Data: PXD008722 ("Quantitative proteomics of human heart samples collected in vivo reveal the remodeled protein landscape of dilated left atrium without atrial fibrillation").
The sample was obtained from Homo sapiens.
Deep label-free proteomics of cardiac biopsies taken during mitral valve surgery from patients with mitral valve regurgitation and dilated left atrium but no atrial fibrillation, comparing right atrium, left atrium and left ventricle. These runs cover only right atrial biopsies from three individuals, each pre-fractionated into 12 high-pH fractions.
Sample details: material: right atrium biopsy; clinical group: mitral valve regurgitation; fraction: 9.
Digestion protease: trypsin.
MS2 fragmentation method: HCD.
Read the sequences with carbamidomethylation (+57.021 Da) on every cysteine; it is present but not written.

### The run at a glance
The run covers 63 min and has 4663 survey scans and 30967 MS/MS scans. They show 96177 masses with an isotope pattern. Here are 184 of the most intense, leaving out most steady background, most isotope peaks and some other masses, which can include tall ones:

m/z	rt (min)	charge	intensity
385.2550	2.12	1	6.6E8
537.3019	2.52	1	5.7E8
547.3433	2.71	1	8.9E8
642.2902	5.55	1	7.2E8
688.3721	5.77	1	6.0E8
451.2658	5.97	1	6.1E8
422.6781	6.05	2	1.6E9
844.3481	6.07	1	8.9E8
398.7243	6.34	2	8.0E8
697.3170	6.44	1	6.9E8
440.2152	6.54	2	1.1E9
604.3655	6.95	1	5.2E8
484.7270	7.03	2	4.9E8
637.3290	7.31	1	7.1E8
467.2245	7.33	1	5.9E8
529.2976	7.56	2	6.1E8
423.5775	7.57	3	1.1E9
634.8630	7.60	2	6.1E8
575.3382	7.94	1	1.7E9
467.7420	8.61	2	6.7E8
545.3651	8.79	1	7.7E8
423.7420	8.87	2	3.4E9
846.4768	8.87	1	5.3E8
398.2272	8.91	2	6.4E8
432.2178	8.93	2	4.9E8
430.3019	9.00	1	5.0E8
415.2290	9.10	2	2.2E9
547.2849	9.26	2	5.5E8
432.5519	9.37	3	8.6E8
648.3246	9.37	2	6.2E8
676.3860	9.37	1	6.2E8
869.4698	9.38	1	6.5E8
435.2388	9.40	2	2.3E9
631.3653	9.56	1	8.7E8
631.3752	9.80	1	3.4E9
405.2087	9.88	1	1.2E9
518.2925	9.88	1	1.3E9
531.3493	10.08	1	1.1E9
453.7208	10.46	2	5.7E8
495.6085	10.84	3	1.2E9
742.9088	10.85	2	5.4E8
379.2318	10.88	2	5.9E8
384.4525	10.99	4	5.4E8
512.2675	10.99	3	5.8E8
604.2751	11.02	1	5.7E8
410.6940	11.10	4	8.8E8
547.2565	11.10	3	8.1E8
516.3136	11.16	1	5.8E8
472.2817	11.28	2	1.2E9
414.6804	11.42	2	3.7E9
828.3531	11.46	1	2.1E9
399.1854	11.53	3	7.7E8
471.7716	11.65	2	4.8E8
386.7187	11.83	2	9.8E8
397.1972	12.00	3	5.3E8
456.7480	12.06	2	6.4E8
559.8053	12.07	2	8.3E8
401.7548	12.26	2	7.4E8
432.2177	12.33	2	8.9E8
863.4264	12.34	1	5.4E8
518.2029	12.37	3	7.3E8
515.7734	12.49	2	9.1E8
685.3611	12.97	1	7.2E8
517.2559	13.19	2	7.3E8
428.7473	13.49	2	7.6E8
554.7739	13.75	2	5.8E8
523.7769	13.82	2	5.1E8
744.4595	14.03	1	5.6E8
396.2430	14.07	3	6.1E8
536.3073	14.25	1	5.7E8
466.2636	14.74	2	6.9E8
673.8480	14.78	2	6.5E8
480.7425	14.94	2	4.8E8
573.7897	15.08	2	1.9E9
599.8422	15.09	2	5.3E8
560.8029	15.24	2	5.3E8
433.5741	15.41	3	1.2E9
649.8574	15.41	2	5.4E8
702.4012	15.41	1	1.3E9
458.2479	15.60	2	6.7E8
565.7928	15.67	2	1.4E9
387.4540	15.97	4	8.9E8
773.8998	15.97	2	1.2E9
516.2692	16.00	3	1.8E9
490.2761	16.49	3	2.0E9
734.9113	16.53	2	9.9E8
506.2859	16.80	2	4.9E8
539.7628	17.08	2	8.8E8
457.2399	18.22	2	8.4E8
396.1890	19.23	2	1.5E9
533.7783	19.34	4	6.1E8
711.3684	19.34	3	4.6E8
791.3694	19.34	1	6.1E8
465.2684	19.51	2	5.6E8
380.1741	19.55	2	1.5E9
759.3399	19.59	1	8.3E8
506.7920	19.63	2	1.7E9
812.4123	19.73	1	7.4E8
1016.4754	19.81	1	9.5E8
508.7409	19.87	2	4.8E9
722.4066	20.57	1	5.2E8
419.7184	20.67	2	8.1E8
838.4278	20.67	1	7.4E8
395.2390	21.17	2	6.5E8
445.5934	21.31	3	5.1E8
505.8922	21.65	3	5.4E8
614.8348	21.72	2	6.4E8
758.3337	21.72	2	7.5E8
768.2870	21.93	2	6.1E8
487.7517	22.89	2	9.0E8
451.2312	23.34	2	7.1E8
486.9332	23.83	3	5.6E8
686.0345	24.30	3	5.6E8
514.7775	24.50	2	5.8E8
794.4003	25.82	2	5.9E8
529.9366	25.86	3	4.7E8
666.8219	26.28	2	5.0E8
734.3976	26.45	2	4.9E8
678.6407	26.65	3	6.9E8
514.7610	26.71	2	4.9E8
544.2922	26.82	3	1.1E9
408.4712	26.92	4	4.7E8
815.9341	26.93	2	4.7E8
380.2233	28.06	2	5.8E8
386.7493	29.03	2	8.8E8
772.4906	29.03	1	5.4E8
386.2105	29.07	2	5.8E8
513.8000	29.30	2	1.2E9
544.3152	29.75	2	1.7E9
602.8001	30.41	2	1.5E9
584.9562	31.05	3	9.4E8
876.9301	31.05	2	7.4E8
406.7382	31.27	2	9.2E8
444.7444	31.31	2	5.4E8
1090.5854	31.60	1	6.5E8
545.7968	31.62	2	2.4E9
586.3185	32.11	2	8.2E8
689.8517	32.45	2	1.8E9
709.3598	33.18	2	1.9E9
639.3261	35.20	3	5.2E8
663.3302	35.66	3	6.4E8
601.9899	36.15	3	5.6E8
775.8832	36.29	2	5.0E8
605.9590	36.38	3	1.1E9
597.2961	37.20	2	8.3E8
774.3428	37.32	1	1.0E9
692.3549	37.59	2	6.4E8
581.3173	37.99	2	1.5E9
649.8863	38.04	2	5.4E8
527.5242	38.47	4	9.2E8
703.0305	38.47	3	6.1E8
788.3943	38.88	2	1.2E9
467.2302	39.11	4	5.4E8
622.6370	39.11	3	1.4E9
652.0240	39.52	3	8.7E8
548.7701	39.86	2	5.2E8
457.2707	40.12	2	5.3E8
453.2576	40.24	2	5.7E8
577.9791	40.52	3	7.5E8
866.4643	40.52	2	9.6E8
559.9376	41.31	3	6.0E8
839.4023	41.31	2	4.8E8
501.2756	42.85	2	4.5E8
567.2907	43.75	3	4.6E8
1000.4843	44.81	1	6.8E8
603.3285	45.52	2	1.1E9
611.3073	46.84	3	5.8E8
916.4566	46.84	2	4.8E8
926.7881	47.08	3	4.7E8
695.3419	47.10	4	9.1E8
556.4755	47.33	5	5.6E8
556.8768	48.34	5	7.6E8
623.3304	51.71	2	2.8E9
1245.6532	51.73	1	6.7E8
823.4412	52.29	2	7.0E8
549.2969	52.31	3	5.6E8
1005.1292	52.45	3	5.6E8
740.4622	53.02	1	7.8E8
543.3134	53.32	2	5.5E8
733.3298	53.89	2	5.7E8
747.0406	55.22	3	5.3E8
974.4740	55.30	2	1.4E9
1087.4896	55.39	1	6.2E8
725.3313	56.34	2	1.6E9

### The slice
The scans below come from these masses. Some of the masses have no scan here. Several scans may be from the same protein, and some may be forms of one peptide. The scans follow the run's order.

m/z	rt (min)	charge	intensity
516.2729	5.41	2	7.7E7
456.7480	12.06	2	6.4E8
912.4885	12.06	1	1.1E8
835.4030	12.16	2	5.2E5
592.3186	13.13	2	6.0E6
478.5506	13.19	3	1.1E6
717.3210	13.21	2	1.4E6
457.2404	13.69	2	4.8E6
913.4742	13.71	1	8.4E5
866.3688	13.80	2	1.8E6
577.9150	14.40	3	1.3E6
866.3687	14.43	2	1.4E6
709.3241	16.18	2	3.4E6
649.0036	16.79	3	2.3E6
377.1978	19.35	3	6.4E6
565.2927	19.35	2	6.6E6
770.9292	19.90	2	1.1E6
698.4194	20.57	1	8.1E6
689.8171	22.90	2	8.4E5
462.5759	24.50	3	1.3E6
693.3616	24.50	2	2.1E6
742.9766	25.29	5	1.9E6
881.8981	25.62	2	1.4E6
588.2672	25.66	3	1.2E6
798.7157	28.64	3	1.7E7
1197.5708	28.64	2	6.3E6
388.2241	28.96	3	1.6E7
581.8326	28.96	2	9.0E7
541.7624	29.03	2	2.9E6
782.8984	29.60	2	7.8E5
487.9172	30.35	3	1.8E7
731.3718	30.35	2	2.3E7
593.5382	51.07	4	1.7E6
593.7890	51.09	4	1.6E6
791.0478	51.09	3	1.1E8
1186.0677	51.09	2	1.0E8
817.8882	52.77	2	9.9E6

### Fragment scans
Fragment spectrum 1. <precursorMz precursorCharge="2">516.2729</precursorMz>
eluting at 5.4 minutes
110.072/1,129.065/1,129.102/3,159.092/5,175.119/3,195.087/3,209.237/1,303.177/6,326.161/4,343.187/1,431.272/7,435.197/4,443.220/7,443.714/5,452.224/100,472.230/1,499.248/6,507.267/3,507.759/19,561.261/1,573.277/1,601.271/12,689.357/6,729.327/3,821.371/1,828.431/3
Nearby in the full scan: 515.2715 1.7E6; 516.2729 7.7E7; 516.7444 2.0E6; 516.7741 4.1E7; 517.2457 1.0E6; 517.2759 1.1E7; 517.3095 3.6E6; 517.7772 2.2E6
Assigned peaks: y1-H2O at 129.10, imm W at 159.09, b2-NH3 at 326.16, b2 at 343.19, y3 at 431.27, b6++ at 443.22, b3 at 472.23, prec-H2O++ at 507.27, prec-NH3++ at 507.76, a4 at 573.28, b4 at 601.27, y5 at 689.36, b5 at 729.33, y6-NH3 at 828.43
Rank 1: WREEQRK
Estimated confidence: 98%

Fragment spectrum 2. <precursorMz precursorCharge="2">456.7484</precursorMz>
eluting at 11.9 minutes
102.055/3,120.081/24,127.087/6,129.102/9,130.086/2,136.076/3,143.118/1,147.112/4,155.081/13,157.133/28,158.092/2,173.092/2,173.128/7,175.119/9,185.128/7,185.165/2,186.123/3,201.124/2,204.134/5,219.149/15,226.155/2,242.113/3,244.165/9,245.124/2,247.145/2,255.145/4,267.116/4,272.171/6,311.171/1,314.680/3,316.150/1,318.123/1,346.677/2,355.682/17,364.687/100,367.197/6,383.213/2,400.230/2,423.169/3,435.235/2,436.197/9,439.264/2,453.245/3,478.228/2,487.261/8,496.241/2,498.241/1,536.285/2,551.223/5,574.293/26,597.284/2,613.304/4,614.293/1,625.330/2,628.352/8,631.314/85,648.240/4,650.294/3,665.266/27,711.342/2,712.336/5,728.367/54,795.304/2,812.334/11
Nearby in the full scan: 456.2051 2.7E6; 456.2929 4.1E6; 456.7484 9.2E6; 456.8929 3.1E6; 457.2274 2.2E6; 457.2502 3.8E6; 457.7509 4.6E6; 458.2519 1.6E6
Assigned peaks: internal PG-CO at 127.09, internal PG at 155.08, a2 at 157.13, y1-NH3 at 158.09, y1 at 175.12, b2 at 185.13, internal PGS at 242.11, y2-NH3 at 255.15, y2 at 272.17, y7-H2O++ at 355.68, y7++ at 364.69, y3 at 400.23, y4 at 487.26, y5 at 574.29, y6-H2O at 613.30, y6-NH3 at 614.29, y6 at 631.31, y7-NH3 at 711.34, y7 at 728.37
Rank 1: ALPGSSQPR
Estimated confidence: 99%

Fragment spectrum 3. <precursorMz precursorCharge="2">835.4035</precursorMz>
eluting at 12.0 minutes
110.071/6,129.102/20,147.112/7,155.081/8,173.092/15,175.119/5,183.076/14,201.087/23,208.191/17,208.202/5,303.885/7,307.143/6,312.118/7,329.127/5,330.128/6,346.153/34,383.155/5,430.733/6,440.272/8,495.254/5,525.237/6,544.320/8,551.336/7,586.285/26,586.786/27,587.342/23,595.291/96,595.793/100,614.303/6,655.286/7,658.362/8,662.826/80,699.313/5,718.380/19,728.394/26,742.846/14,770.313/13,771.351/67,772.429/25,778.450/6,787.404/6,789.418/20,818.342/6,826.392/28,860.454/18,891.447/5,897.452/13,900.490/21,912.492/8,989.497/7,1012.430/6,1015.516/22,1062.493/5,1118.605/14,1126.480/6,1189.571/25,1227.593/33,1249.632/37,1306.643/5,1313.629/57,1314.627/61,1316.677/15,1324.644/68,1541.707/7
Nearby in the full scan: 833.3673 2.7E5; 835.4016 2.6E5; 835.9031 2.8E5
Assigned peaks: y1-H2O at 129.10, y1 at 147.11, b3-NH3 at 329.13, b3 at 346.15, y5 at 544.32, y11++ at 614.30, b6 at 655.29, y6 at 658.36, y12++ at 662.83, y13++ at 742.85, b7 at 770.31, y14++ at 771.35, y7 at 787.40, prec-H2O++ at 826.39, y8 at 900.49, b9 at 1012.43, y9 at 1015.52, b10 at 1126.48, y11 at 1227.59, y12-H2O at 1306.64, y12 at 1324.64, y14 at 1541.71
Rank 1: KGCPPDDIENPRGSK
Estimated confidence: 99%

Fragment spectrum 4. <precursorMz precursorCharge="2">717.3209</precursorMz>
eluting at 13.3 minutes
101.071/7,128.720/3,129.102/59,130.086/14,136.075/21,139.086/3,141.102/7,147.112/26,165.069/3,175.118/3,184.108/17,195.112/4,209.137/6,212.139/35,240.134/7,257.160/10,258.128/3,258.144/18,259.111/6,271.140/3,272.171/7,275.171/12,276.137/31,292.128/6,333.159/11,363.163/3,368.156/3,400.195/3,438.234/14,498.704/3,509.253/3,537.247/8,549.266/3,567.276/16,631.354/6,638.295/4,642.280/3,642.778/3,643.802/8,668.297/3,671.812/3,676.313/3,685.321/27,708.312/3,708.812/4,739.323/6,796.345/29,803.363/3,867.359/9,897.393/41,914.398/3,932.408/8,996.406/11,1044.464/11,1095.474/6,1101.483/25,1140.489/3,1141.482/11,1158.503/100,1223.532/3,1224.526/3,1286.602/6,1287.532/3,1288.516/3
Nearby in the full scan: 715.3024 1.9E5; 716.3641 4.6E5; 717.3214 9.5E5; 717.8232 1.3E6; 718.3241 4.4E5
Assigned peaks: imm Q at 101.07, y1-H2O at 129.10, y1-NH3 at 130.09, imm Y at 136.08, y1 at 147.11, b2-CH4SO at 212.14, y2-H2O at 257.16, b2-H2O at 258.13, y2-NH3 at 258.14, b2-NH3 at 259.11, y2 at 275.17, b2 at 276.14, internal YQ at 292.13, b3 at 333.16, internal GGFT at 363.16, b8-NH3++ at 368.16, y3 at 438.23, b10++ at 498.70, a5 at 509.25, b5 at 537.25, y4-H2O at 549.27, y4 at 567.28, b6 at 638.30, y12++ at 643.80, prec-CH4SO++ at 685.32, prec-H2O++ at 708.31, prec-NH3++ at 708.81, y6 at 739.32, y7 at 796.35, b9-CH4SO at 803.36, b9 at 867.36, y8 at 897.39, b10-CH4SO at 932.41, b10 at 996.41, y9 at 1044.46, b11-CH4SO at 1095.47, y10 at 1101.48, y11-H2O at 1140.49, y11 at 1158.50, b12-CH4SO at 1223.53, b12-CH4SO iso1 at 1224.53, y12 at 1286.60, b12 at 1287.53
Rank 1: M[Oxidation]KGGFTGGDEYQK
Estimated confidence: 99%

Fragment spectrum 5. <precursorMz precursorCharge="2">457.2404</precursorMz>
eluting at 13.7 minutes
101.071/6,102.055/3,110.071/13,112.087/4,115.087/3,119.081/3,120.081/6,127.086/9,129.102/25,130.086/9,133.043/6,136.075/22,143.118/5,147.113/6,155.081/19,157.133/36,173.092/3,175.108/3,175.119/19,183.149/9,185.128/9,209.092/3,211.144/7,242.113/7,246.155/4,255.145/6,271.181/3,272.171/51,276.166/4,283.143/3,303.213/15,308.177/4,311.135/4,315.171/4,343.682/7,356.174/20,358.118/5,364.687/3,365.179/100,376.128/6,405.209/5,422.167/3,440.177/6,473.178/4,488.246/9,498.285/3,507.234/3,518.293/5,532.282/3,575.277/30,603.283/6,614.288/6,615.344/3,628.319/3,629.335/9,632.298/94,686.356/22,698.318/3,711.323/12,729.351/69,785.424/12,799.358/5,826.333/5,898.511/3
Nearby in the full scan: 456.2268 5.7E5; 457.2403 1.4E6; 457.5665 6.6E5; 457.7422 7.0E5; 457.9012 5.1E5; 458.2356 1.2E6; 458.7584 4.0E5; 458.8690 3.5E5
Relative to scan 2, the neutral mass is about 0.98 Da heavier. Recurring here: scan 2's b2, y1 and y2. Shifted by that mass, divided by the ion's charge: that scan's y4 to 488.25, y5 to 575.28, y6 to 632.30, y7 to 729.35, y7++ to 365.18.
Assigned peaks: imm R-NH3 at 112.09, internal PG-CO at 127.09, internal PG at 155.08, a2 at 157.13, y1 at 175.12, internal LP-CO at 183.15, b2 at 185.13, internal LP at 211.14, internal PGS at 242.11, y2-NH3 at 255.15, y2 at 272.17, y7-H2O++ at 356.17, y7++ at 365.18, y4 at 488.25, y5 at 575.28, y6-H2O at 614.29, y6 at 632.30, y7 at 729.35
Rank 1: ALPGSSQ[Deamidated]PR
Estimated confidence: 98%

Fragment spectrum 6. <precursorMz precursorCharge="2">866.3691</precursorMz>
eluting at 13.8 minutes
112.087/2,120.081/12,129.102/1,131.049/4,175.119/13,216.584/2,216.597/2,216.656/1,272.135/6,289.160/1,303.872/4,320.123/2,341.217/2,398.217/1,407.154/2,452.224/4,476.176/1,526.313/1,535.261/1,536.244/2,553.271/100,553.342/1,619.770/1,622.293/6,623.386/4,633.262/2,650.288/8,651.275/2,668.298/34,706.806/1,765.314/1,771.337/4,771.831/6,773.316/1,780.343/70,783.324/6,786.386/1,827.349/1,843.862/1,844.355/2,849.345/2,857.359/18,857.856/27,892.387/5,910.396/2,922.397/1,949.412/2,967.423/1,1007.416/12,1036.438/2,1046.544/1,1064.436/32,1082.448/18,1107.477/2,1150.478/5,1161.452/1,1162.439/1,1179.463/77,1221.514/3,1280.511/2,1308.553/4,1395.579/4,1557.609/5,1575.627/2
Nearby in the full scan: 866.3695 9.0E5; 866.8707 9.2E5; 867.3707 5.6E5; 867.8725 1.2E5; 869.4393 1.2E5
Assigned peaks: imm R-NH3 at 112.09, imm F at 120.08, y1 at 175.12, y2-NH3 at 272.14, y2 at 289.16, b3 at 320.12, b4 at 407.15, y3 at 452.22, b5-H2O at 476.18, y4-H2O at 535.26, y4-NH3 at 536.24, y4 at 553.27, y5-H2O at 650.29, y5-NH3 at 651.28, y5 at 668.30, y12++ at 706.81, y6-H2O at 765.31, y13-H2O++ at 771.34, y13-NH3++ at 771.83, y13++ at 780.34, y6 at 783.32, prec-H2O++ at 857.36, prec-NH3++ at 857.86, y7-NH3 at 922.40, b9 at 949.41, y8-NH3 at 1036.44, b10 at 1064.44, y9-NH3 at 1150.48, b11-H2O at 1161.45, b11-NH3 at 1162.44, b11 at 1179.46, y10-NH3 at 1221.51, b12 at 1280.51, y11-NH3 at 1308.55, y12-NH3 at 1395.58, b14 at 1557.61
Rank 1: GDFSSANNRDN[Deamidated]TYNR
Estimated confidence: 99%

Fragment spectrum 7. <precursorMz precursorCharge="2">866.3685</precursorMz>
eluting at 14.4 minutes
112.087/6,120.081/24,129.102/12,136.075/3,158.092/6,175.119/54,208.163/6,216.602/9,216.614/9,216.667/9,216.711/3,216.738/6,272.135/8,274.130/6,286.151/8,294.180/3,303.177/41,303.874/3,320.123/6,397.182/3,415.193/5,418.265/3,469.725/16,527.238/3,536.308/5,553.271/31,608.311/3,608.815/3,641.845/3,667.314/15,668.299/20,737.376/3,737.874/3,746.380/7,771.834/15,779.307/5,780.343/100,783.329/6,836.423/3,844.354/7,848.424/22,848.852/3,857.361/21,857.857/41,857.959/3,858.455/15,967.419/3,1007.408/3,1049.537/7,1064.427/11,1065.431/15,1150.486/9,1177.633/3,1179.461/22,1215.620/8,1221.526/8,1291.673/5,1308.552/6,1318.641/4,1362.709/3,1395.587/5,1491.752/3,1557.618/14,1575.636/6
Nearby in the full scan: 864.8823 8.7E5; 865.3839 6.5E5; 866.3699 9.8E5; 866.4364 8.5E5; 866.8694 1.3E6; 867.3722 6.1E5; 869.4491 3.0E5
The same precursor as scan 6. The peaks in common include scan 6's b10, b11, b14, y1, y4, y5, y6 and y13++.
Assigned peaks: imm R-NH3 at 112.09, imm F at 120.08, imm Y at 136.08, y1-NH3 at 158.09, y1 at 175.12, y2-NH3 at 272.14, b3 at 320.12, y8++ at 527.24, y4 at 553.27, y5 at 668.30, y13-NH3++ at 771.83, b14++ at 779.31, y13++ at 780.34, y6 at 783.33, prec-H2O++ at 857.36, prec-NH3++ at 857.86, b10 at 1064.43, y9-NH3 at 1150.49, b11 at 1179.46, y10-NH3 at 1221.53, y11-NH3 at 1308.55, y12-NH3 at 1395.59, b14 at 1557.62
Rank 1: GDFSSANNRDN[Deamidated]TYNR
Estimated confidence: 85%
Other possibilities: GDFSSANN[Deamidated]RDNTYNR 10%
Positional isomers that this scan does not fully resolve.

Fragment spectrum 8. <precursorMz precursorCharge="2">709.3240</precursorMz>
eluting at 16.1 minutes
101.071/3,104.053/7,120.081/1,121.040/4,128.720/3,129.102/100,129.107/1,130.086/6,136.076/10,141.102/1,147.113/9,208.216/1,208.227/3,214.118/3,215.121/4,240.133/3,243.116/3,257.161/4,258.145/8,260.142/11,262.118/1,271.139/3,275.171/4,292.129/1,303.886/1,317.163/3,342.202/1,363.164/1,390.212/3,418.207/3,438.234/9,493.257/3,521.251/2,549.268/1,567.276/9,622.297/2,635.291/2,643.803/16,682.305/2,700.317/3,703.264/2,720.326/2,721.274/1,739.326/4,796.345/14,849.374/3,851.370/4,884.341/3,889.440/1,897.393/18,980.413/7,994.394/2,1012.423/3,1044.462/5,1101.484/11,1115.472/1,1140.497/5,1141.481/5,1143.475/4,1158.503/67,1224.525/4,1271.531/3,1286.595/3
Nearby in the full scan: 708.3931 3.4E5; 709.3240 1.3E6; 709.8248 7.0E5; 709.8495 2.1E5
Against scan 4, this peptide measures about 15.99 Da lighter. Shared peaks include that scan's y6, y7, y8, y9, y10, y11, y12 and y12++. Moved by the same mass: that scan's b2 to 260.14, b3 to 317.16, b5 to 521.25, b6 to 622.30, b9 to 851.37.
Assigned peaks: imm Q at 101.07, imm M at 104.05, imm F at 120.08, y1-H2O at 129.10, y1-NH3 at 130.09, imm Y at 136.08, y1 at 147.11, b2-NH3 at 243.12, y2-H2O at 257.16, y2-NH3 at 258.15, b2 at 260.14, internal GGF at 262.12, y2 at 275.17, internal YQ at 292.13, b3 at 317.16, internal GGFT at 363.16, internal KGGF at 390.21, y3 at 438.23, a5 at 493.26, b5 at 521.25, y4-H2O at 549.27, y4 at 567.28, b6 at 622.30, y12-NH3++ at 635.29, y12++ at 643.80, y5 at 682.31, prec-H2O++ at 700.32, y6 at 739.33, y7 at 796.35, b9 at 851.37, y8 at 897.39, b10 at 980.41, y9 at 1044.46, y10 at 1101.48, y11-H2O at 1140.50, y11-NH3 at 1141.48, b11 at 1143.48, y11 at 1158.50, b12 at 1271.53, y12 at 1286.60
Rank 1: MKGGFTGGDEYQK
Estimated confidence: 99%

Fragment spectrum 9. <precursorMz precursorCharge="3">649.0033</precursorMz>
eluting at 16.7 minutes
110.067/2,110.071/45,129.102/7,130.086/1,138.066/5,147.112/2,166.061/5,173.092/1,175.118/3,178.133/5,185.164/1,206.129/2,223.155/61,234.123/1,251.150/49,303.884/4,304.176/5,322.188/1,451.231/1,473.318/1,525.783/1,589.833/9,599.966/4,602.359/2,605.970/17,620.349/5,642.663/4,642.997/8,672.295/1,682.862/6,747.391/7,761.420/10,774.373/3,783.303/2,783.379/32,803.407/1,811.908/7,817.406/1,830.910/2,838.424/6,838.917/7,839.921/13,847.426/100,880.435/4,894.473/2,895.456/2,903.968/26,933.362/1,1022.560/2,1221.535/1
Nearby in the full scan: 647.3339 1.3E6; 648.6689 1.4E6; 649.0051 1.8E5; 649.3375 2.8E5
Assigned peaks: none
Rank 1: unidentified

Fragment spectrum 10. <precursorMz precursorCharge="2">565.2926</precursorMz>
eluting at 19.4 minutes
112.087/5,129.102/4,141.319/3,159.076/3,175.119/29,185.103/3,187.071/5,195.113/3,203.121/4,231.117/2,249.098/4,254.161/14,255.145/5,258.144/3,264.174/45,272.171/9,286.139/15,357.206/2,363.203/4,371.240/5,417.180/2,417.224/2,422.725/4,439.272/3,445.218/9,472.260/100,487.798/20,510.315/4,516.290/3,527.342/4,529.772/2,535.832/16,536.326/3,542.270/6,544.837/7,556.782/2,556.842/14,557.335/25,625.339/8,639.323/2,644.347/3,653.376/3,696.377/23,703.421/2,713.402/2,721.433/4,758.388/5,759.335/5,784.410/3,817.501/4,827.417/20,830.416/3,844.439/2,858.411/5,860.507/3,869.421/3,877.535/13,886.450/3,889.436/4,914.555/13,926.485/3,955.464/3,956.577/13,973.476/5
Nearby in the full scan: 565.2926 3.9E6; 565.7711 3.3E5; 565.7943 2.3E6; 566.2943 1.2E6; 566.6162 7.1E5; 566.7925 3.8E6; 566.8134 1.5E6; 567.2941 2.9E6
Assigned peaks: imm R-NH3 at 112.09, a2 at 159.08, y1 at 175.12, b2 at 187.07, internal VM-CO at 203.12, internal VM at 231.12, y2-H2O at 254.16, y2-NH3 at 255.15, a3 at 258.14, y2 at 272.17, b3 at 286.14, y6++ at 357.21, y3 at 371.24, b4 at 417.18, y7++ at 422.73, y8++ at 472.26, y4-NH3 at 510.32, y4 at 527.34, y9++ at 529.77, prec-NH3++ at 556.78, y5-NH3 at 625.34, y6-NH3 at 696.38, y6 at 713.40, y7-NH3 at 827.42, a8 at 830.42, y7 at 844.44, b8 at 858.41, y8-NH3 at 926.49, b9 at 955.46
Rank 1: ADVMADRVPR
Estimated confidence: 99%

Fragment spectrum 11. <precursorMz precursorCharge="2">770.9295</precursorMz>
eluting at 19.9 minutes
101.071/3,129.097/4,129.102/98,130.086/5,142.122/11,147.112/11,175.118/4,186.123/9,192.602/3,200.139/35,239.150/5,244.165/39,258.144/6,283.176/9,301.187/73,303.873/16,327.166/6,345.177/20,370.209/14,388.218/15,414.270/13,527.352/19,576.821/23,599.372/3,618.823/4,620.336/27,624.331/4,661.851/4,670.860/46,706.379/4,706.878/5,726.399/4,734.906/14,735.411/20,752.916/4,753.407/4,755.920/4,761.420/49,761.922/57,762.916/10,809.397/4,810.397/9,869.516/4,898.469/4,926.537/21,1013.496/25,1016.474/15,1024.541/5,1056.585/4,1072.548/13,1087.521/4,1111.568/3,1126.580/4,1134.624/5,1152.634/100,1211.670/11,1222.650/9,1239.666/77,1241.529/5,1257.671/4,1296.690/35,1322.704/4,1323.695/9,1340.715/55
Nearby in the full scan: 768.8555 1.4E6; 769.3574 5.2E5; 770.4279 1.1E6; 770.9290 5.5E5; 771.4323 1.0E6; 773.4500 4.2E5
Assigned peaks: y1-H2O at 129.10, y1-NH3 at 130.09, y1 at 147.11, b2 at 200.14, y2 at 244.17, b3-H2O at 283.18, b3 at 301.19, b7-H2O++ at 327.17, b4-H2O at 370.21, b4 at 388.22, y4 at 414.27, y5 at 527.35, y11++ at 576.82, b12++ at 620.34, y13-H2O++ at 661.85, y13++ at 670.86, y14-NH3++ at 726.40, y14++ at 734.91, y14++ iso1 at 735.41, prec-H2O++ at 761.42, prec-H2O++ iso1 at 761.92, y8 at 869.52, b9 at 898.47, y9 at 926.54, b10 at 1013.50, b11 at 1126.58, y11-H2O at 1134.62, y11 at 1152.63, a12 at 1211.67, b12-NH3 at 1222.65, b12 at 1239.67, b13 at 1296.69, y13-H2O at 1322.70, y13-NH3 at 1323.70, y13 at 1340.72
Rank 1: AKTSPEGARDLLGPK at M+1
Estimated confidence: 99%

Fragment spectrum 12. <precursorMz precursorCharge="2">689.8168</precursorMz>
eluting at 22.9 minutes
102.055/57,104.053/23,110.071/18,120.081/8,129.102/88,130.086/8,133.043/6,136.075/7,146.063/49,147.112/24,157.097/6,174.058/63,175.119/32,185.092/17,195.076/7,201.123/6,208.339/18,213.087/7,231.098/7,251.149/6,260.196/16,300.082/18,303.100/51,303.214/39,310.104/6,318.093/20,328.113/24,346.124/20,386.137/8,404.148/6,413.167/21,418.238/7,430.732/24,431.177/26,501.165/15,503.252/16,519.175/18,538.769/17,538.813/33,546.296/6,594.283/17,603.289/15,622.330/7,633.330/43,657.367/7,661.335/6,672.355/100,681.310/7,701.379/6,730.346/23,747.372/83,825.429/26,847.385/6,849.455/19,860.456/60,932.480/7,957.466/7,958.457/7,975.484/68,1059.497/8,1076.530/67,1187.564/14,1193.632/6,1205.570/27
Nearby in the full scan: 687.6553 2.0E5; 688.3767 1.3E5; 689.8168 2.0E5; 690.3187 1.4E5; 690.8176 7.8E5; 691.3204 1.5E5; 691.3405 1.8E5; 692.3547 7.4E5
Assigned peaks: imm E at 102.06, imm M at 104.05, y1-H2O at 129.10, y1-NH3 at 130.09, a1 at 146.06, y1 at 147.11, b1 at 174.06, internal ET-H2O at 213.09, internal ET at 231.10, b2 at 303.10, y2 at 303.21, internal ETD-H2O at 328.11, internal ETD at 346.12, b3-H2O at 386.14, b3 at 404.15, y3 at 418.24, y7++ at 430.73, b4-H2O at 501.17, b4 at 519.18, y9++ at 538.77, y4 at 546.30, y10-H2O++ at 594.28, y10++ at 603.29, y5 at 633.33, y6-NH3 at 730.35, y6 at 747.37, y7 at 860.46, y8-H2O at 957.47, y8-NH3 at 958.46, y8 at 975.48, y9-NH3 at 1059.50, y9 at 1076.53, y10-H2O at 1187.56, y10 at 1205.57
Rank 1: [Acetyl]-METDLNSQDRK
Estimated confidence: 99%

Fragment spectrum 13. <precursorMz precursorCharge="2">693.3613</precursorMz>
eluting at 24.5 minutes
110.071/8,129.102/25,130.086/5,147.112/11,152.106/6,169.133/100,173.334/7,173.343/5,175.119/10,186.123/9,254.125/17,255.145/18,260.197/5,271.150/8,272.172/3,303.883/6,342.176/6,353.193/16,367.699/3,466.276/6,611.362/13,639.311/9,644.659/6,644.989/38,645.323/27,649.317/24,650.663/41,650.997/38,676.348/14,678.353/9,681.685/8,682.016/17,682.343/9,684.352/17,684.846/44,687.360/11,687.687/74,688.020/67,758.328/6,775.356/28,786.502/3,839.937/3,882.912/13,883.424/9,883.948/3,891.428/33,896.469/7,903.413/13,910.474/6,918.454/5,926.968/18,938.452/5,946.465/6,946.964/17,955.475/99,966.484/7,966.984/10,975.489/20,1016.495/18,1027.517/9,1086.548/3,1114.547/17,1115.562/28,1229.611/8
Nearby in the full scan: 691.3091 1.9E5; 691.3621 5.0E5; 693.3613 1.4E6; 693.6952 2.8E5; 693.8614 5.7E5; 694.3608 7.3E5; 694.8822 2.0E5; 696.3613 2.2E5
Assigned peaks: y1 at 175.12, b2-NH3 at 254.13, y2-NH3 at 255.15, b2 at 271.15, y2 at 272.17, y3-NH3 at 342.18, b3-NH3 at 353.19, b4-NH3 at 466.28, b5 at 611.36, prec-H2O++ at 684.35, prec-NH3++ at 684.85, y7-NH3 at 758.33, y7 at 775.36, b8 at 896.47, y8 at 903.41, y9 at 1016.50, b9 at 1027.52, a10 at 1086.55, b10 at 1114.55, y10 at 1115.56
Rank 1: NRVIQPMGMSPR
Estimated confidence: 99%

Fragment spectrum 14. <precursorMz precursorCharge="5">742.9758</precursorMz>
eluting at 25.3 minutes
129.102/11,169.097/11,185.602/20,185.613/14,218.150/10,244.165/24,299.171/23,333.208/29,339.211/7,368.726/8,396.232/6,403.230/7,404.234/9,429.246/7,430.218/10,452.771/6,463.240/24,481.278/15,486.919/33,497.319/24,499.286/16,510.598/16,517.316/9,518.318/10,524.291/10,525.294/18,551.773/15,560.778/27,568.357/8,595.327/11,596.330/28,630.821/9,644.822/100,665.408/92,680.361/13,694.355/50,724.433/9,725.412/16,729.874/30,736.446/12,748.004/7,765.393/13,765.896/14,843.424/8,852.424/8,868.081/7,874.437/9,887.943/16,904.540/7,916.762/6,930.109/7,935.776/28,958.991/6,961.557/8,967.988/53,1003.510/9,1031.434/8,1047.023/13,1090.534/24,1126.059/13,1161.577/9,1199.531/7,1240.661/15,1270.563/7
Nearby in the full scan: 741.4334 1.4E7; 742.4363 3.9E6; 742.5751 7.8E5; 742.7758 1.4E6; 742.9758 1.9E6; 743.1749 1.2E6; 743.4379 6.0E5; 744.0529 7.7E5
Assigned peaks: internal PA at 169.10, y6++ at 333.21, y7++ at 368.73, b12+++ at 430.22, y9++ at 452.77, b13+++ at 463.24, y10++ at 481.28, b14+++ at 486.92, y4 at 497.32, b15+++ at 510.60, b10-H2O++ at 551.77, b10++ at 560.78, y5 at 568.36, b12++ at 644.82, y6 at 665.41, b13++ at 694.36, b14++ at 729.87, y7 at 736.45, b15++ at 765.39, b15++ iso1 at 765.90, b17-H2O++ at 843.42, b17++ at 852.42, b18++ at 887.94, y9 at 904.54, b27+++ at 916.76, b28+++ at 935.78, y19-H2O++ at 958.99, y10 at 961.56, y19++ at 967.99, y20++ at 1003.51, y21++ at 1047.02, y22++ at 1090.53, y23++ at 1126.06, y24++ at 1161.58
Rank 1: RSRPQASSYSPAVAASSAPATHTSYSEGPAAPAPKPR at M+2
Estimated confidence: 90%

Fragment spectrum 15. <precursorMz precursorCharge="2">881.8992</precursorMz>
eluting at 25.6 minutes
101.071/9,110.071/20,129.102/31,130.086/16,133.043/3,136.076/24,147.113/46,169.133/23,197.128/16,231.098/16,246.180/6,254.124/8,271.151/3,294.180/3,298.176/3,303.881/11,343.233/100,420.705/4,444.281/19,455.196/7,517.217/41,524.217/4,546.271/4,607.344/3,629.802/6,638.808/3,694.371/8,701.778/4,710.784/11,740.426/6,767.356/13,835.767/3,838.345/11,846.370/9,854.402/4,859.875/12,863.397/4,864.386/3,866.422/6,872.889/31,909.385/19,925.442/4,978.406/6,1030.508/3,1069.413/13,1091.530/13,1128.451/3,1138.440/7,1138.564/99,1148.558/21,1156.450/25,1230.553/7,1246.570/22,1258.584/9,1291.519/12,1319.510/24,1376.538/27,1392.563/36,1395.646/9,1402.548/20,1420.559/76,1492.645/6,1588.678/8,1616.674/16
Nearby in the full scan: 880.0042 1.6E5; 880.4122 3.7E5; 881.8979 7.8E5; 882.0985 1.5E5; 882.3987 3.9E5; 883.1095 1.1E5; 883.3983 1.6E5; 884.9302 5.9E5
Assigned peaks: y1-H2O at 129.10, y1-NH3 at 130.09, imm C(cam) at 133.04, imm Y at 136.08, y1 at 147.11, internal PV-CO at 169.13, internal PV at 197.13, y2 at 246.18, b2-NH3 at 254.12, b2 at 271.15, internal TPV at 298.18, y3 at 343.23, y4 at 444.28, b8++ at 455.20, b4 at 517.22, y5 at 607.34, y6 at 694.37, b12-H2O++ at 701.78, b12++ at 710.78, b7 at 838.35, y7 at 854.40, prec-H2O++ at 872.89, b8 at 909.39, y8 at 925.44, b9 at 1069.41, a10 at 1128.45, b10-H2O at 1138.44, b10 at 1156.45, y11 at 1246.57, a11 at 1291.52, b11 at 1319.51, a12 at 1392.56, b12-H2O at 1402.55, b12 at 1420.56, y13 at 1492.65, a14 at 1588.68, b14 at 1616.67
Rank 1: NRMDGTYACSYTPVK
Estimated confidence: 99%

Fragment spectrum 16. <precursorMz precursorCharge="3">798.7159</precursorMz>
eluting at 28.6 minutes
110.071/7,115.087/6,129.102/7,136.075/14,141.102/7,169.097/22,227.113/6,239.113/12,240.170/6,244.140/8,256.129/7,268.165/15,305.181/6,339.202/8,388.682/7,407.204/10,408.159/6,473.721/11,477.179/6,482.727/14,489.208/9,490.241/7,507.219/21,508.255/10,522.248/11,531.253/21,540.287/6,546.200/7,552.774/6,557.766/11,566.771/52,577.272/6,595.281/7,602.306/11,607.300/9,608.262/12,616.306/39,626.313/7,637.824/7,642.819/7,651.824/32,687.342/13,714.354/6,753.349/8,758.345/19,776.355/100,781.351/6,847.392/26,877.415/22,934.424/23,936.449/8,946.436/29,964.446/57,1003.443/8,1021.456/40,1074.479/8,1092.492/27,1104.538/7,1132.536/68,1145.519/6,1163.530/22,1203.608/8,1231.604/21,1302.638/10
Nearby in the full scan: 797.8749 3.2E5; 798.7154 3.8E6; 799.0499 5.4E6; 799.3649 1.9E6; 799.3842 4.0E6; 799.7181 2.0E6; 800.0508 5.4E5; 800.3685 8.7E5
Assigned peaks: imm H at 110.07, imm Y at 136.08, internal PA-CO at 141.10, internal PA at 169.10, b2-NH3 at 227.11, internal TH at 239.11, b2 at 244.14, internal SPA at 256.13, internal PAV at 268.17, internal PAVA at 339.20, y7++ at 388.68, internal PATH at 407.20, b9-H2O++ at 473.72, b9++ at 482.73, y4-H2O at 489.21, y4 at 507.22, b10-H2O++ at 522.25, b10++ at 531.25, b5 at 540.29, b11-H2O++ at 557.77, b11++ at 566.77, internal PATHTS at 595.28, b12-H2O++ at 607.30, y5 at 608.26, b12++ at 616.31, b13-H2O++ at 642.82, b13++ at 651.82, b14++ at 687.34, b7 at 714.35, y7-H2O at 758.35, y7 at 776.36, y8 at 847.39, b8 at 877.42, y9 at 934.42, a9 at 936.45, b9-H2O at 946.44, b9 at 964.45, y10-H2O at 1003.44, y10 at 1021.46, y11-H2O at 1074.48, y11 at 1092.49, a11 at 1104.54, b11 at 1132.54, y12-H2O at 1145.52, y12 at 1163.53, a12 at 1203.61, b12 at 1231.60, b13 at 1302.64
Rank 1: SRPQASSYSPAVAASSAPATHTSY
Estimated confidence: 99%

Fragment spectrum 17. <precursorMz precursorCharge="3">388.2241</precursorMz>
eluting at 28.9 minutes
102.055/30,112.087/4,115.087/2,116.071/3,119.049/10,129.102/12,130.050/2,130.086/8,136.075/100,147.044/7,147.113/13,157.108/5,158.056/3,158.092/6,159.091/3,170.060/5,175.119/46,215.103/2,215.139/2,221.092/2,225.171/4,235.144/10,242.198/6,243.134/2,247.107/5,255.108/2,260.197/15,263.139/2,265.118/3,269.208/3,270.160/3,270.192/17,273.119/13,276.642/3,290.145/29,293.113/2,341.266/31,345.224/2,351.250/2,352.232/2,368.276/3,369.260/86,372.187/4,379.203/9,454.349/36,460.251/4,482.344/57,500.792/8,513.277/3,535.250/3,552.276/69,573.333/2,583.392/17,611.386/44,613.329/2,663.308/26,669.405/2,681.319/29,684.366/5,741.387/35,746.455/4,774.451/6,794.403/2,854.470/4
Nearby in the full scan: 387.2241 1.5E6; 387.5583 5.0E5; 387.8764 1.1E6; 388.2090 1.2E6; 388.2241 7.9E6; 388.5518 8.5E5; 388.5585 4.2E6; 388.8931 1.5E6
Assigned peaks: imm E at 102.06, imm R-NH3 at 112.09, imm Y at 136.08, y1-H2O at 157.11, y1-NH3 at 158.09, y1 at 175.12, internal VD at 215.10, internal IE-CO at 215.14, internal YV-CO at 235.14, a2 at 242.20, internal IE at 243.13, internal YV at 263.14, internal EY-CO at 265.12, b2 at 270.19, y2-NH3 at 273.12, y4++ at 276.64, y2 at 290.15, internal EY at 293.11, a3 at 341.27, b3-H2O at 351.25, b3-NH3 at 352.23, b3 at 369.26, y3-NH3 at 372.19, a4 at 454.35, b4 at 482.34, y4-NH3 at 535.25, y4 at 552.28, a5 at 583.39, b5 at 611.39, y5-H2O at 663.31, y5 at 681.32, a6 at 746.46, b6 at 774.45, y6 at 794.40
Rank 1: RIVIEYVDR
Estimated confidence: 99%

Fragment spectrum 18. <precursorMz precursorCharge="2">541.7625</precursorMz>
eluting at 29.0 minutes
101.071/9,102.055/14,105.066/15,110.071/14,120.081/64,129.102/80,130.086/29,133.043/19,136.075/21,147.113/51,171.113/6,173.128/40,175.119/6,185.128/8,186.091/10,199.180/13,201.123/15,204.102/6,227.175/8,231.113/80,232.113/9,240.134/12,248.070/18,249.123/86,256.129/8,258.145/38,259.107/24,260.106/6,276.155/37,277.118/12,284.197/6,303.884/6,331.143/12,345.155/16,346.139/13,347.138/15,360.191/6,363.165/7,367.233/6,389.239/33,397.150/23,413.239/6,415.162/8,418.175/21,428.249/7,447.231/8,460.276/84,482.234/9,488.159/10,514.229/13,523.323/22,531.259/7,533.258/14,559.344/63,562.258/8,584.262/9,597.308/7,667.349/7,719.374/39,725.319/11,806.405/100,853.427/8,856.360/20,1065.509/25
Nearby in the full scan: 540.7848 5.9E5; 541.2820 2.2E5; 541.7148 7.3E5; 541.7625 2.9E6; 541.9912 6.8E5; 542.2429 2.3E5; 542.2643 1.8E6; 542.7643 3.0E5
Assigned peaks: a1 at 102.06, imm F at 120.08, y1-H2O at 129.10, y1-NH3 at 130.09, imm C(cam) at 133.04, y1 at 147.11, internal VA at 171.11, internal AL at 185.13, internal CV-CO at 232.11, internal SC at 248.07, a2 at 249.12, y2-H2O at 258.15, b2-H2O at 259.11, internal CV at 260.11, y2 at 276.16, b2 at 277.12, internal VAL at 284.20, internal CVA at 331.14, b3-H2O at 346.14, internal SCV at 347.14, y6++ at 360.19, y3 at 389.24, internal VALE at 413.24, internal SCVA at 418.18, y4 at 460.28, y5 at 559.34, y6 at 719.37, y7 at 806.41
Rank 1: EFSCVALEK
Estimated confidence: 99%

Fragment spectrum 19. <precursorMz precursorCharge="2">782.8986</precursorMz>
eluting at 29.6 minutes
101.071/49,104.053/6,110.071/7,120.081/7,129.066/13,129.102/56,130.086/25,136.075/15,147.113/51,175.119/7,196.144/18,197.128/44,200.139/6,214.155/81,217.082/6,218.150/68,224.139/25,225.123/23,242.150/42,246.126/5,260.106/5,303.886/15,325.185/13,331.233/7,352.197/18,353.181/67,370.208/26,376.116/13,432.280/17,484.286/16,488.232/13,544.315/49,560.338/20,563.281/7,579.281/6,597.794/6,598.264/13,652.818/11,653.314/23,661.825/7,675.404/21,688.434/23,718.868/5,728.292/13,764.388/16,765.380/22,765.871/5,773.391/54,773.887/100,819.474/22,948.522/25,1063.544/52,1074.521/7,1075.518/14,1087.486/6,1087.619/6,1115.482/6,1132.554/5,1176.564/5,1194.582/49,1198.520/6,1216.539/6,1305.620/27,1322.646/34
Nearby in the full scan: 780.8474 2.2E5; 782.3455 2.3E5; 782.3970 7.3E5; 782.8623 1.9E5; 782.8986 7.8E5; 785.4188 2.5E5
Assigned peaks: a1 at 101.07, imm M at 104.05, y1-H2O at 129.10, y1-NH3 at 130.09, y1 at 147.11, y2-H2O at 200.14, a2 at 214.16, y2 at 218.15, b2-H2O at 224.14, b2-NH3 at 225.12, b2 at 242.15, internal QM at 260.11, y3 at 331.23, b3-H2O at 352.20, b3-NH3 at 353.18, b3 at 370.21, internal MDE at 376.12, y4 at 432.28, y5 at 560.34, y10++ at 597.79, b5-H2O at 598.26, y11-H2O++ at 652.82, y11-NH3++ at 653.31, y11++ at 661.83, y6 at 688.43, b6-NH3 at 728.29, prec-H2O++ at 773.39, prec-NH3++ at 773.89, y7 at 819.47, y8 at 948.52, y9 at 1063.54, b9-NH3 at 1115.48, y10-H2O at 1176.56, y10 at 1194.58, b10-NH3 at 1216.54, y11-NH3 at 1305.62, y11 at 1322.65
Rank 1: QLQMDEMKQTIAK at M+1
Estimated confidence: 99%

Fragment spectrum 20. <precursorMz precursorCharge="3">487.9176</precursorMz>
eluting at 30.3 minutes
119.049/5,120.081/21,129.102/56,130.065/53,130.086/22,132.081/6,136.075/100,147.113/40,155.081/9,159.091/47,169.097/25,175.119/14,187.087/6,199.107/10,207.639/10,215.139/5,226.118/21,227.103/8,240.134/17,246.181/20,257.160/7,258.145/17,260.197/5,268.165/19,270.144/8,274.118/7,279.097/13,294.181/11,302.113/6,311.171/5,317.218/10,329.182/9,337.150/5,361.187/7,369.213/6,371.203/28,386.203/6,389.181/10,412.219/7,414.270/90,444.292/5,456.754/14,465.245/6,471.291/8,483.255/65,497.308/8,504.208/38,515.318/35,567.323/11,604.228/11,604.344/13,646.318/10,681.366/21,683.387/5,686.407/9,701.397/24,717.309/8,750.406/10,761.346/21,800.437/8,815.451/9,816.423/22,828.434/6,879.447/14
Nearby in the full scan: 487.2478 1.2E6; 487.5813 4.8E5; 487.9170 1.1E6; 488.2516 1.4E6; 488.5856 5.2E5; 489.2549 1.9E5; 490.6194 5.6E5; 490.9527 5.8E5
Assigned peaks: y1-H2O at 129.10, y1-NH3 at 130.09, imm Y at 136.08, y1 at 147.11, internal PG at 155.08, imm W at 159.09, b3-H2O++ at 169.10, internal TP at 199.11, y4++ at 207.64, internal PGA at 226.12, internal EP at 227.10, b2-H2O at 240.13, y2 at 246.18, b2 at 258.15, internal PAV at 268.17, internal TPA at 270.14, internal DW-CO at 274.12, internal YD at 279.10, internal DW at 302.11, y3 at 317.22, internal TPAV at 369.21, internal PGAY at 389.18, b4 at 412.22, y4 at 414.27, b5-H2O at 465.25, b5 at 483.26, y5-H2O at 497.31, internal PGAYD at 504.21, y5 at 515.32, b6 at 646.32, y6-H2O at 683.39, y6 at 701.40, b7 at 761.35, y7 at 816.42
Rank 1: KEPGAYDWTPAVK
Estimated confidence: 99%

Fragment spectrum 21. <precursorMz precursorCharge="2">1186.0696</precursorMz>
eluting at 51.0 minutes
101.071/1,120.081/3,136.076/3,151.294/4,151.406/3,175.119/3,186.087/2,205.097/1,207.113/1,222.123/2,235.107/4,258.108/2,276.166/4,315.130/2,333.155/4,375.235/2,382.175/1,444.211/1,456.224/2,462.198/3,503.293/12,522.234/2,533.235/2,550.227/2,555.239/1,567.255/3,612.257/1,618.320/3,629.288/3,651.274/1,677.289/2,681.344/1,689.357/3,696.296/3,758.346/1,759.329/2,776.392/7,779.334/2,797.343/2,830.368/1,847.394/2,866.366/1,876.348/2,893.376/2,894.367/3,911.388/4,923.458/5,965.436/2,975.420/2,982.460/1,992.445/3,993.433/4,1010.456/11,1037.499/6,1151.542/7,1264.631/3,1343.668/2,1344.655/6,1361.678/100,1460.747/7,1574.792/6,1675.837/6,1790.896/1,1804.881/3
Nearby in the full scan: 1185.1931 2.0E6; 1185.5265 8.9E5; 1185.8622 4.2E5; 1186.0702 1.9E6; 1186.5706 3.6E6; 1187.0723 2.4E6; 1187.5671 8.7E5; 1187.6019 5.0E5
Assigned peaks: imm Q at 101.07, imm F at 120.08, imm Y at 136.08, y1 at 175.12, internal GQ at 186.09, internal FG at 205.10, a2 at 207.11, b2 at 235.11, internal QE at 258.11, y2 at 276.17, internal GQE at 315.13, internal FGQ at 333.16, y3 at 375.24, b3 at 382.18, internal ETNV at 444.21, internal FGQE at 462.20, y4 at 503.29, b5-NH3 at 550.23, b5 at 567.26, y5 at 618.32, y12++ at 681.34, y6 at 689.36, b6 at 696.30, y7 at 776.39, b7-H2O at 779.33, b7 at 797.34, b8-H2O at 893.38, b8-NH3 at 894.37, b8 at 911.39, y8 at 923.46, a9 at 982.46, b9-H2O at 992.45, b9-NH3 at 993.43, b9 at 1010.46, y9 at 1037.50, y10 at 1151.54, y11 at 1264.63, y12-H2O at 1343.67, y12-NH3 at 1344.66, y12 at 1361.68, y13 at 1460.75, y14 at 1574.79, y15 at 1675.84, y16 at 1804.88
Rank 1: YAFGQETNVPLNNFSADQVTR
Estimated confidence: 99%

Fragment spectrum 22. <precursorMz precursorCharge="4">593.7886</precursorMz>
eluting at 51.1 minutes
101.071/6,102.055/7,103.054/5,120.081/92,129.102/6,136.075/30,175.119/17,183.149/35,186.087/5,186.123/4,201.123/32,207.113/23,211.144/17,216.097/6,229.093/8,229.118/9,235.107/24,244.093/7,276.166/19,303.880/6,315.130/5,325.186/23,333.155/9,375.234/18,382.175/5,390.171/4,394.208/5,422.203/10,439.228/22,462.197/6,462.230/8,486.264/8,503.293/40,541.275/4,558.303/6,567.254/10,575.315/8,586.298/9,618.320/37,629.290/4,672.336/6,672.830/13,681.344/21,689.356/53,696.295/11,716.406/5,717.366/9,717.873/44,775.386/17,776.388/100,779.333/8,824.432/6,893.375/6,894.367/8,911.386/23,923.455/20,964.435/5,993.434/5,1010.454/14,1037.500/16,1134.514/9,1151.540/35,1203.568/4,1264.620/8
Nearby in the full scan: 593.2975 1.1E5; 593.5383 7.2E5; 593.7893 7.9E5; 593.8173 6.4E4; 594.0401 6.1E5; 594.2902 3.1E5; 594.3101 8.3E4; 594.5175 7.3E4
Assigned peaks: imm Q at 101.07, imm E at 102.06, imm F at 120.08, imm Y at 136.08, y1 at 175.12, internal PL-CO at 183.15, internal GQ at 186.09, internal VT at 201.12, a2 at 207.11, internal PL at 211.14, internal TN at 216.10, internal NN at 229.09, b2 at 235.11, internal DQ at 244.09, y2 at 276.17, internal GQE at 315.13, internal PLN at 325.19, internal FGQ at 333.16, y3 at 375.23, b3 at 382.18, internal PLNN at 439.23, internal FGQE at 462.20, y8++ at 462.23, y4-NH3 at 486.26, y4 at 503.29, b5 at 567.25, internal PLNNF at 586.30, y5 at 618.32, y6-NH3 at 672.34, y12-NH3++ at 672.83, y12++ at 681.34, y6 at 689.36, b6 at 696.30, y7 at 776.39, b7-H2O at 779.33, b8-H2O at 893.38, b8-NH3 at 894.37, b8 at 911.39, y8 at 923.46, b9-NH3 at 993.43, b9 at 1010.45, y9 at 1037.50, y10-NH3 at 1134.51, y10 at 1151.54, b11-NH3 at 1203.57, y11 at 1264.62
Rank 1: YAFGQETNVPLNNFSADQVTR at M+1
Estimated confidence: 99%

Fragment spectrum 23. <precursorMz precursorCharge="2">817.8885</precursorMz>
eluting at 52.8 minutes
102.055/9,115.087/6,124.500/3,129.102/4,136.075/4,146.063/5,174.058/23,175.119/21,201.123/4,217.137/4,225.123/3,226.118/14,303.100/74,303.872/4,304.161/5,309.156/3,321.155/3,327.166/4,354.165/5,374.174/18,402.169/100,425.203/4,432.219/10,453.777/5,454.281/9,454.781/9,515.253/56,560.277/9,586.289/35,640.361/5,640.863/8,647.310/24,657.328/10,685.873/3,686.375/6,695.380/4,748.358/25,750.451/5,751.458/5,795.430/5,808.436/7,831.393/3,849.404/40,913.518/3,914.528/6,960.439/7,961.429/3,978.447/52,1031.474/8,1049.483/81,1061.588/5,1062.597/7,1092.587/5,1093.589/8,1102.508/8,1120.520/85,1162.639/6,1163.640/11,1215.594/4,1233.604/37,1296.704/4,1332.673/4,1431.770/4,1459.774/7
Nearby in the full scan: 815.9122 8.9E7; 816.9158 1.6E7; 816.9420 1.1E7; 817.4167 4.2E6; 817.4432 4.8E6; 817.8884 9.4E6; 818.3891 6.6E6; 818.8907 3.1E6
Assigned peaks: imm E at 102.06, a1 at 146.06, b1 at 174.06, y1 at 175.12, b2 at 303.10, y2 at 304.16, a3 at 374.17, b3 at 402.17, y7++ at 425.20, y3 at 432.22, b4 at 515.25, y4 at 560.28, b5 at 586.29, y5 at 647.31, b6 at 657.33, y6 at 748.36, y7-H2O at 831.39, y7 at 849.40, y8-H2O at 960.44, y8-NH3 at 961.43, y8 at 978.45, y9-H2O at 1031.47, y9 at 1049.48, y10-H2O at 1102.51, y10 at 1120.52, y11-H2O at 1215.59, y11 at 1233.60, y12 at 1332.67
Rank 1: [Acetyl]-MEVLAAETTSQQER
Estimated confidence: 99%

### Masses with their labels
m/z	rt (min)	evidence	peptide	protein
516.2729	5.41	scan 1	WREEQRK	CLTB (or a close relative)
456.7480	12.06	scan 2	ALPGSSQPR	LDB3
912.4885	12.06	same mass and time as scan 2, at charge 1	ALPGSSQPR	LDB3
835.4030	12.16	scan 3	KGCPPDDIENPRGSK	ITGB1
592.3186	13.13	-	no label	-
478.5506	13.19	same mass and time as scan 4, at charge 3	M[Oxidation]KGGFTGGDEYQK	INMT
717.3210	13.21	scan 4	M[Oxidation]KGGFTGGDEYQK	INMT
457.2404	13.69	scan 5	ALPGSSQ[Deamidated]PR	LDB3
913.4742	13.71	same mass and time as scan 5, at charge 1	ALPGSSQ[Deamidated]PR	LDB3
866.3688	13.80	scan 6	GDFSSANNRDN[Deamidated]TYNR	FGA
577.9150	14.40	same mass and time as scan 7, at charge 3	GDFSSANNRDN[Deamidated]TYNR (site uncertain)	FGA
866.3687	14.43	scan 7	GDFSSANNRDN[Deamidated]TYNR (site uncertain)	FGA
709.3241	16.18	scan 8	MKGGFTGGDEYQK	INMT
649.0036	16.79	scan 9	no label	-
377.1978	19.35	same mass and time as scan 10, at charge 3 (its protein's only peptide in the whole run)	ADVMADRVPR	SIRT3 (rests on one peptide)
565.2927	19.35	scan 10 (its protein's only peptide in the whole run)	ADVMADRVPR	SIRT3 (rests on one peptide)
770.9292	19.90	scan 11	AKTSPEGARDLLGPK at M+1	LDB3
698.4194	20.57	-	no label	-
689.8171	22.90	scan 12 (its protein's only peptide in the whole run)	[Acetyl]-METDLNSQDRK	ATG13 (rests on one peptide)
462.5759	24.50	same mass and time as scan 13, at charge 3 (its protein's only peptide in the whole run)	NRVIQPMGMSPR	RIC8A (rests on one peptide)
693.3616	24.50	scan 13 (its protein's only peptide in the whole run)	NRVIQPMGMSPR	RIC8A (rests on one peptide)
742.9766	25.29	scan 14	RSRPQASSYSPAVAASSAPATHTSYSEGPAAPAPKPR at M+2	a variant or close relative of LDB3
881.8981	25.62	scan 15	NRMDGTYACSYTPVK	FLNB
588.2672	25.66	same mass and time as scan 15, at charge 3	NRMDGTYACSYTPVK	FLNB
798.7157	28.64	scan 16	SRPQASSYSPAVAASSAPATHTSY	a variant or close relative of LDB3
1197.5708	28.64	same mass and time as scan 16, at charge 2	SRPQASSYSPAVAASSAPATHTSY	a variant or close relative of LDB3
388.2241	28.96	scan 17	RIVIEYVDR	CFI
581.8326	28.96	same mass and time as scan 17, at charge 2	RIVIEYVDR	CFI
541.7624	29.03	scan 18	EFSCVALEK	INMT
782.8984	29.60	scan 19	QLQMDEMKQTIAK at M+1	OPTN
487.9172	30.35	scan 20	KEPGAYDWTPAVK	INMT
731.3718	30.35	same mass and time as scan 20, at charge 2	KEPGAYDWTPAVK	INMT
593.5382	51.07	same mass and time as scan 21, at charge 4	YAFGQETNVPLNNFSADQVTR	NDUFA2
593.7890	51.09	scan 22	YAFGQETNVPLNNFSADQVTR at M+1	NDUFA2
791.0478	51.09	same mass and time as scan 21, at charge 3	YAFGQETNVPLNNFSADQVTR	NDUFA2
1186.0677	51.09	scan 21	YAFGQETNVPLNNFSADQVTR	NDUFA2
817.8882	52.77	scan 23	[Acetyl]-MEVLAAETTSQQER	PALM

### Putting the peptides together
- Scans 2, 5, 11, 14 and 16: 4 peptides of LIM domain-binding protein 3 (LDB3, O75112) or of its close relatives.
- Scans 4, 8, 18 and 20: 3 peptides of Indolethylamine N-methyltransferase (INMT, O95050). These scans cover residues 1-13, 100-112 and 210-218 of its 263 residues.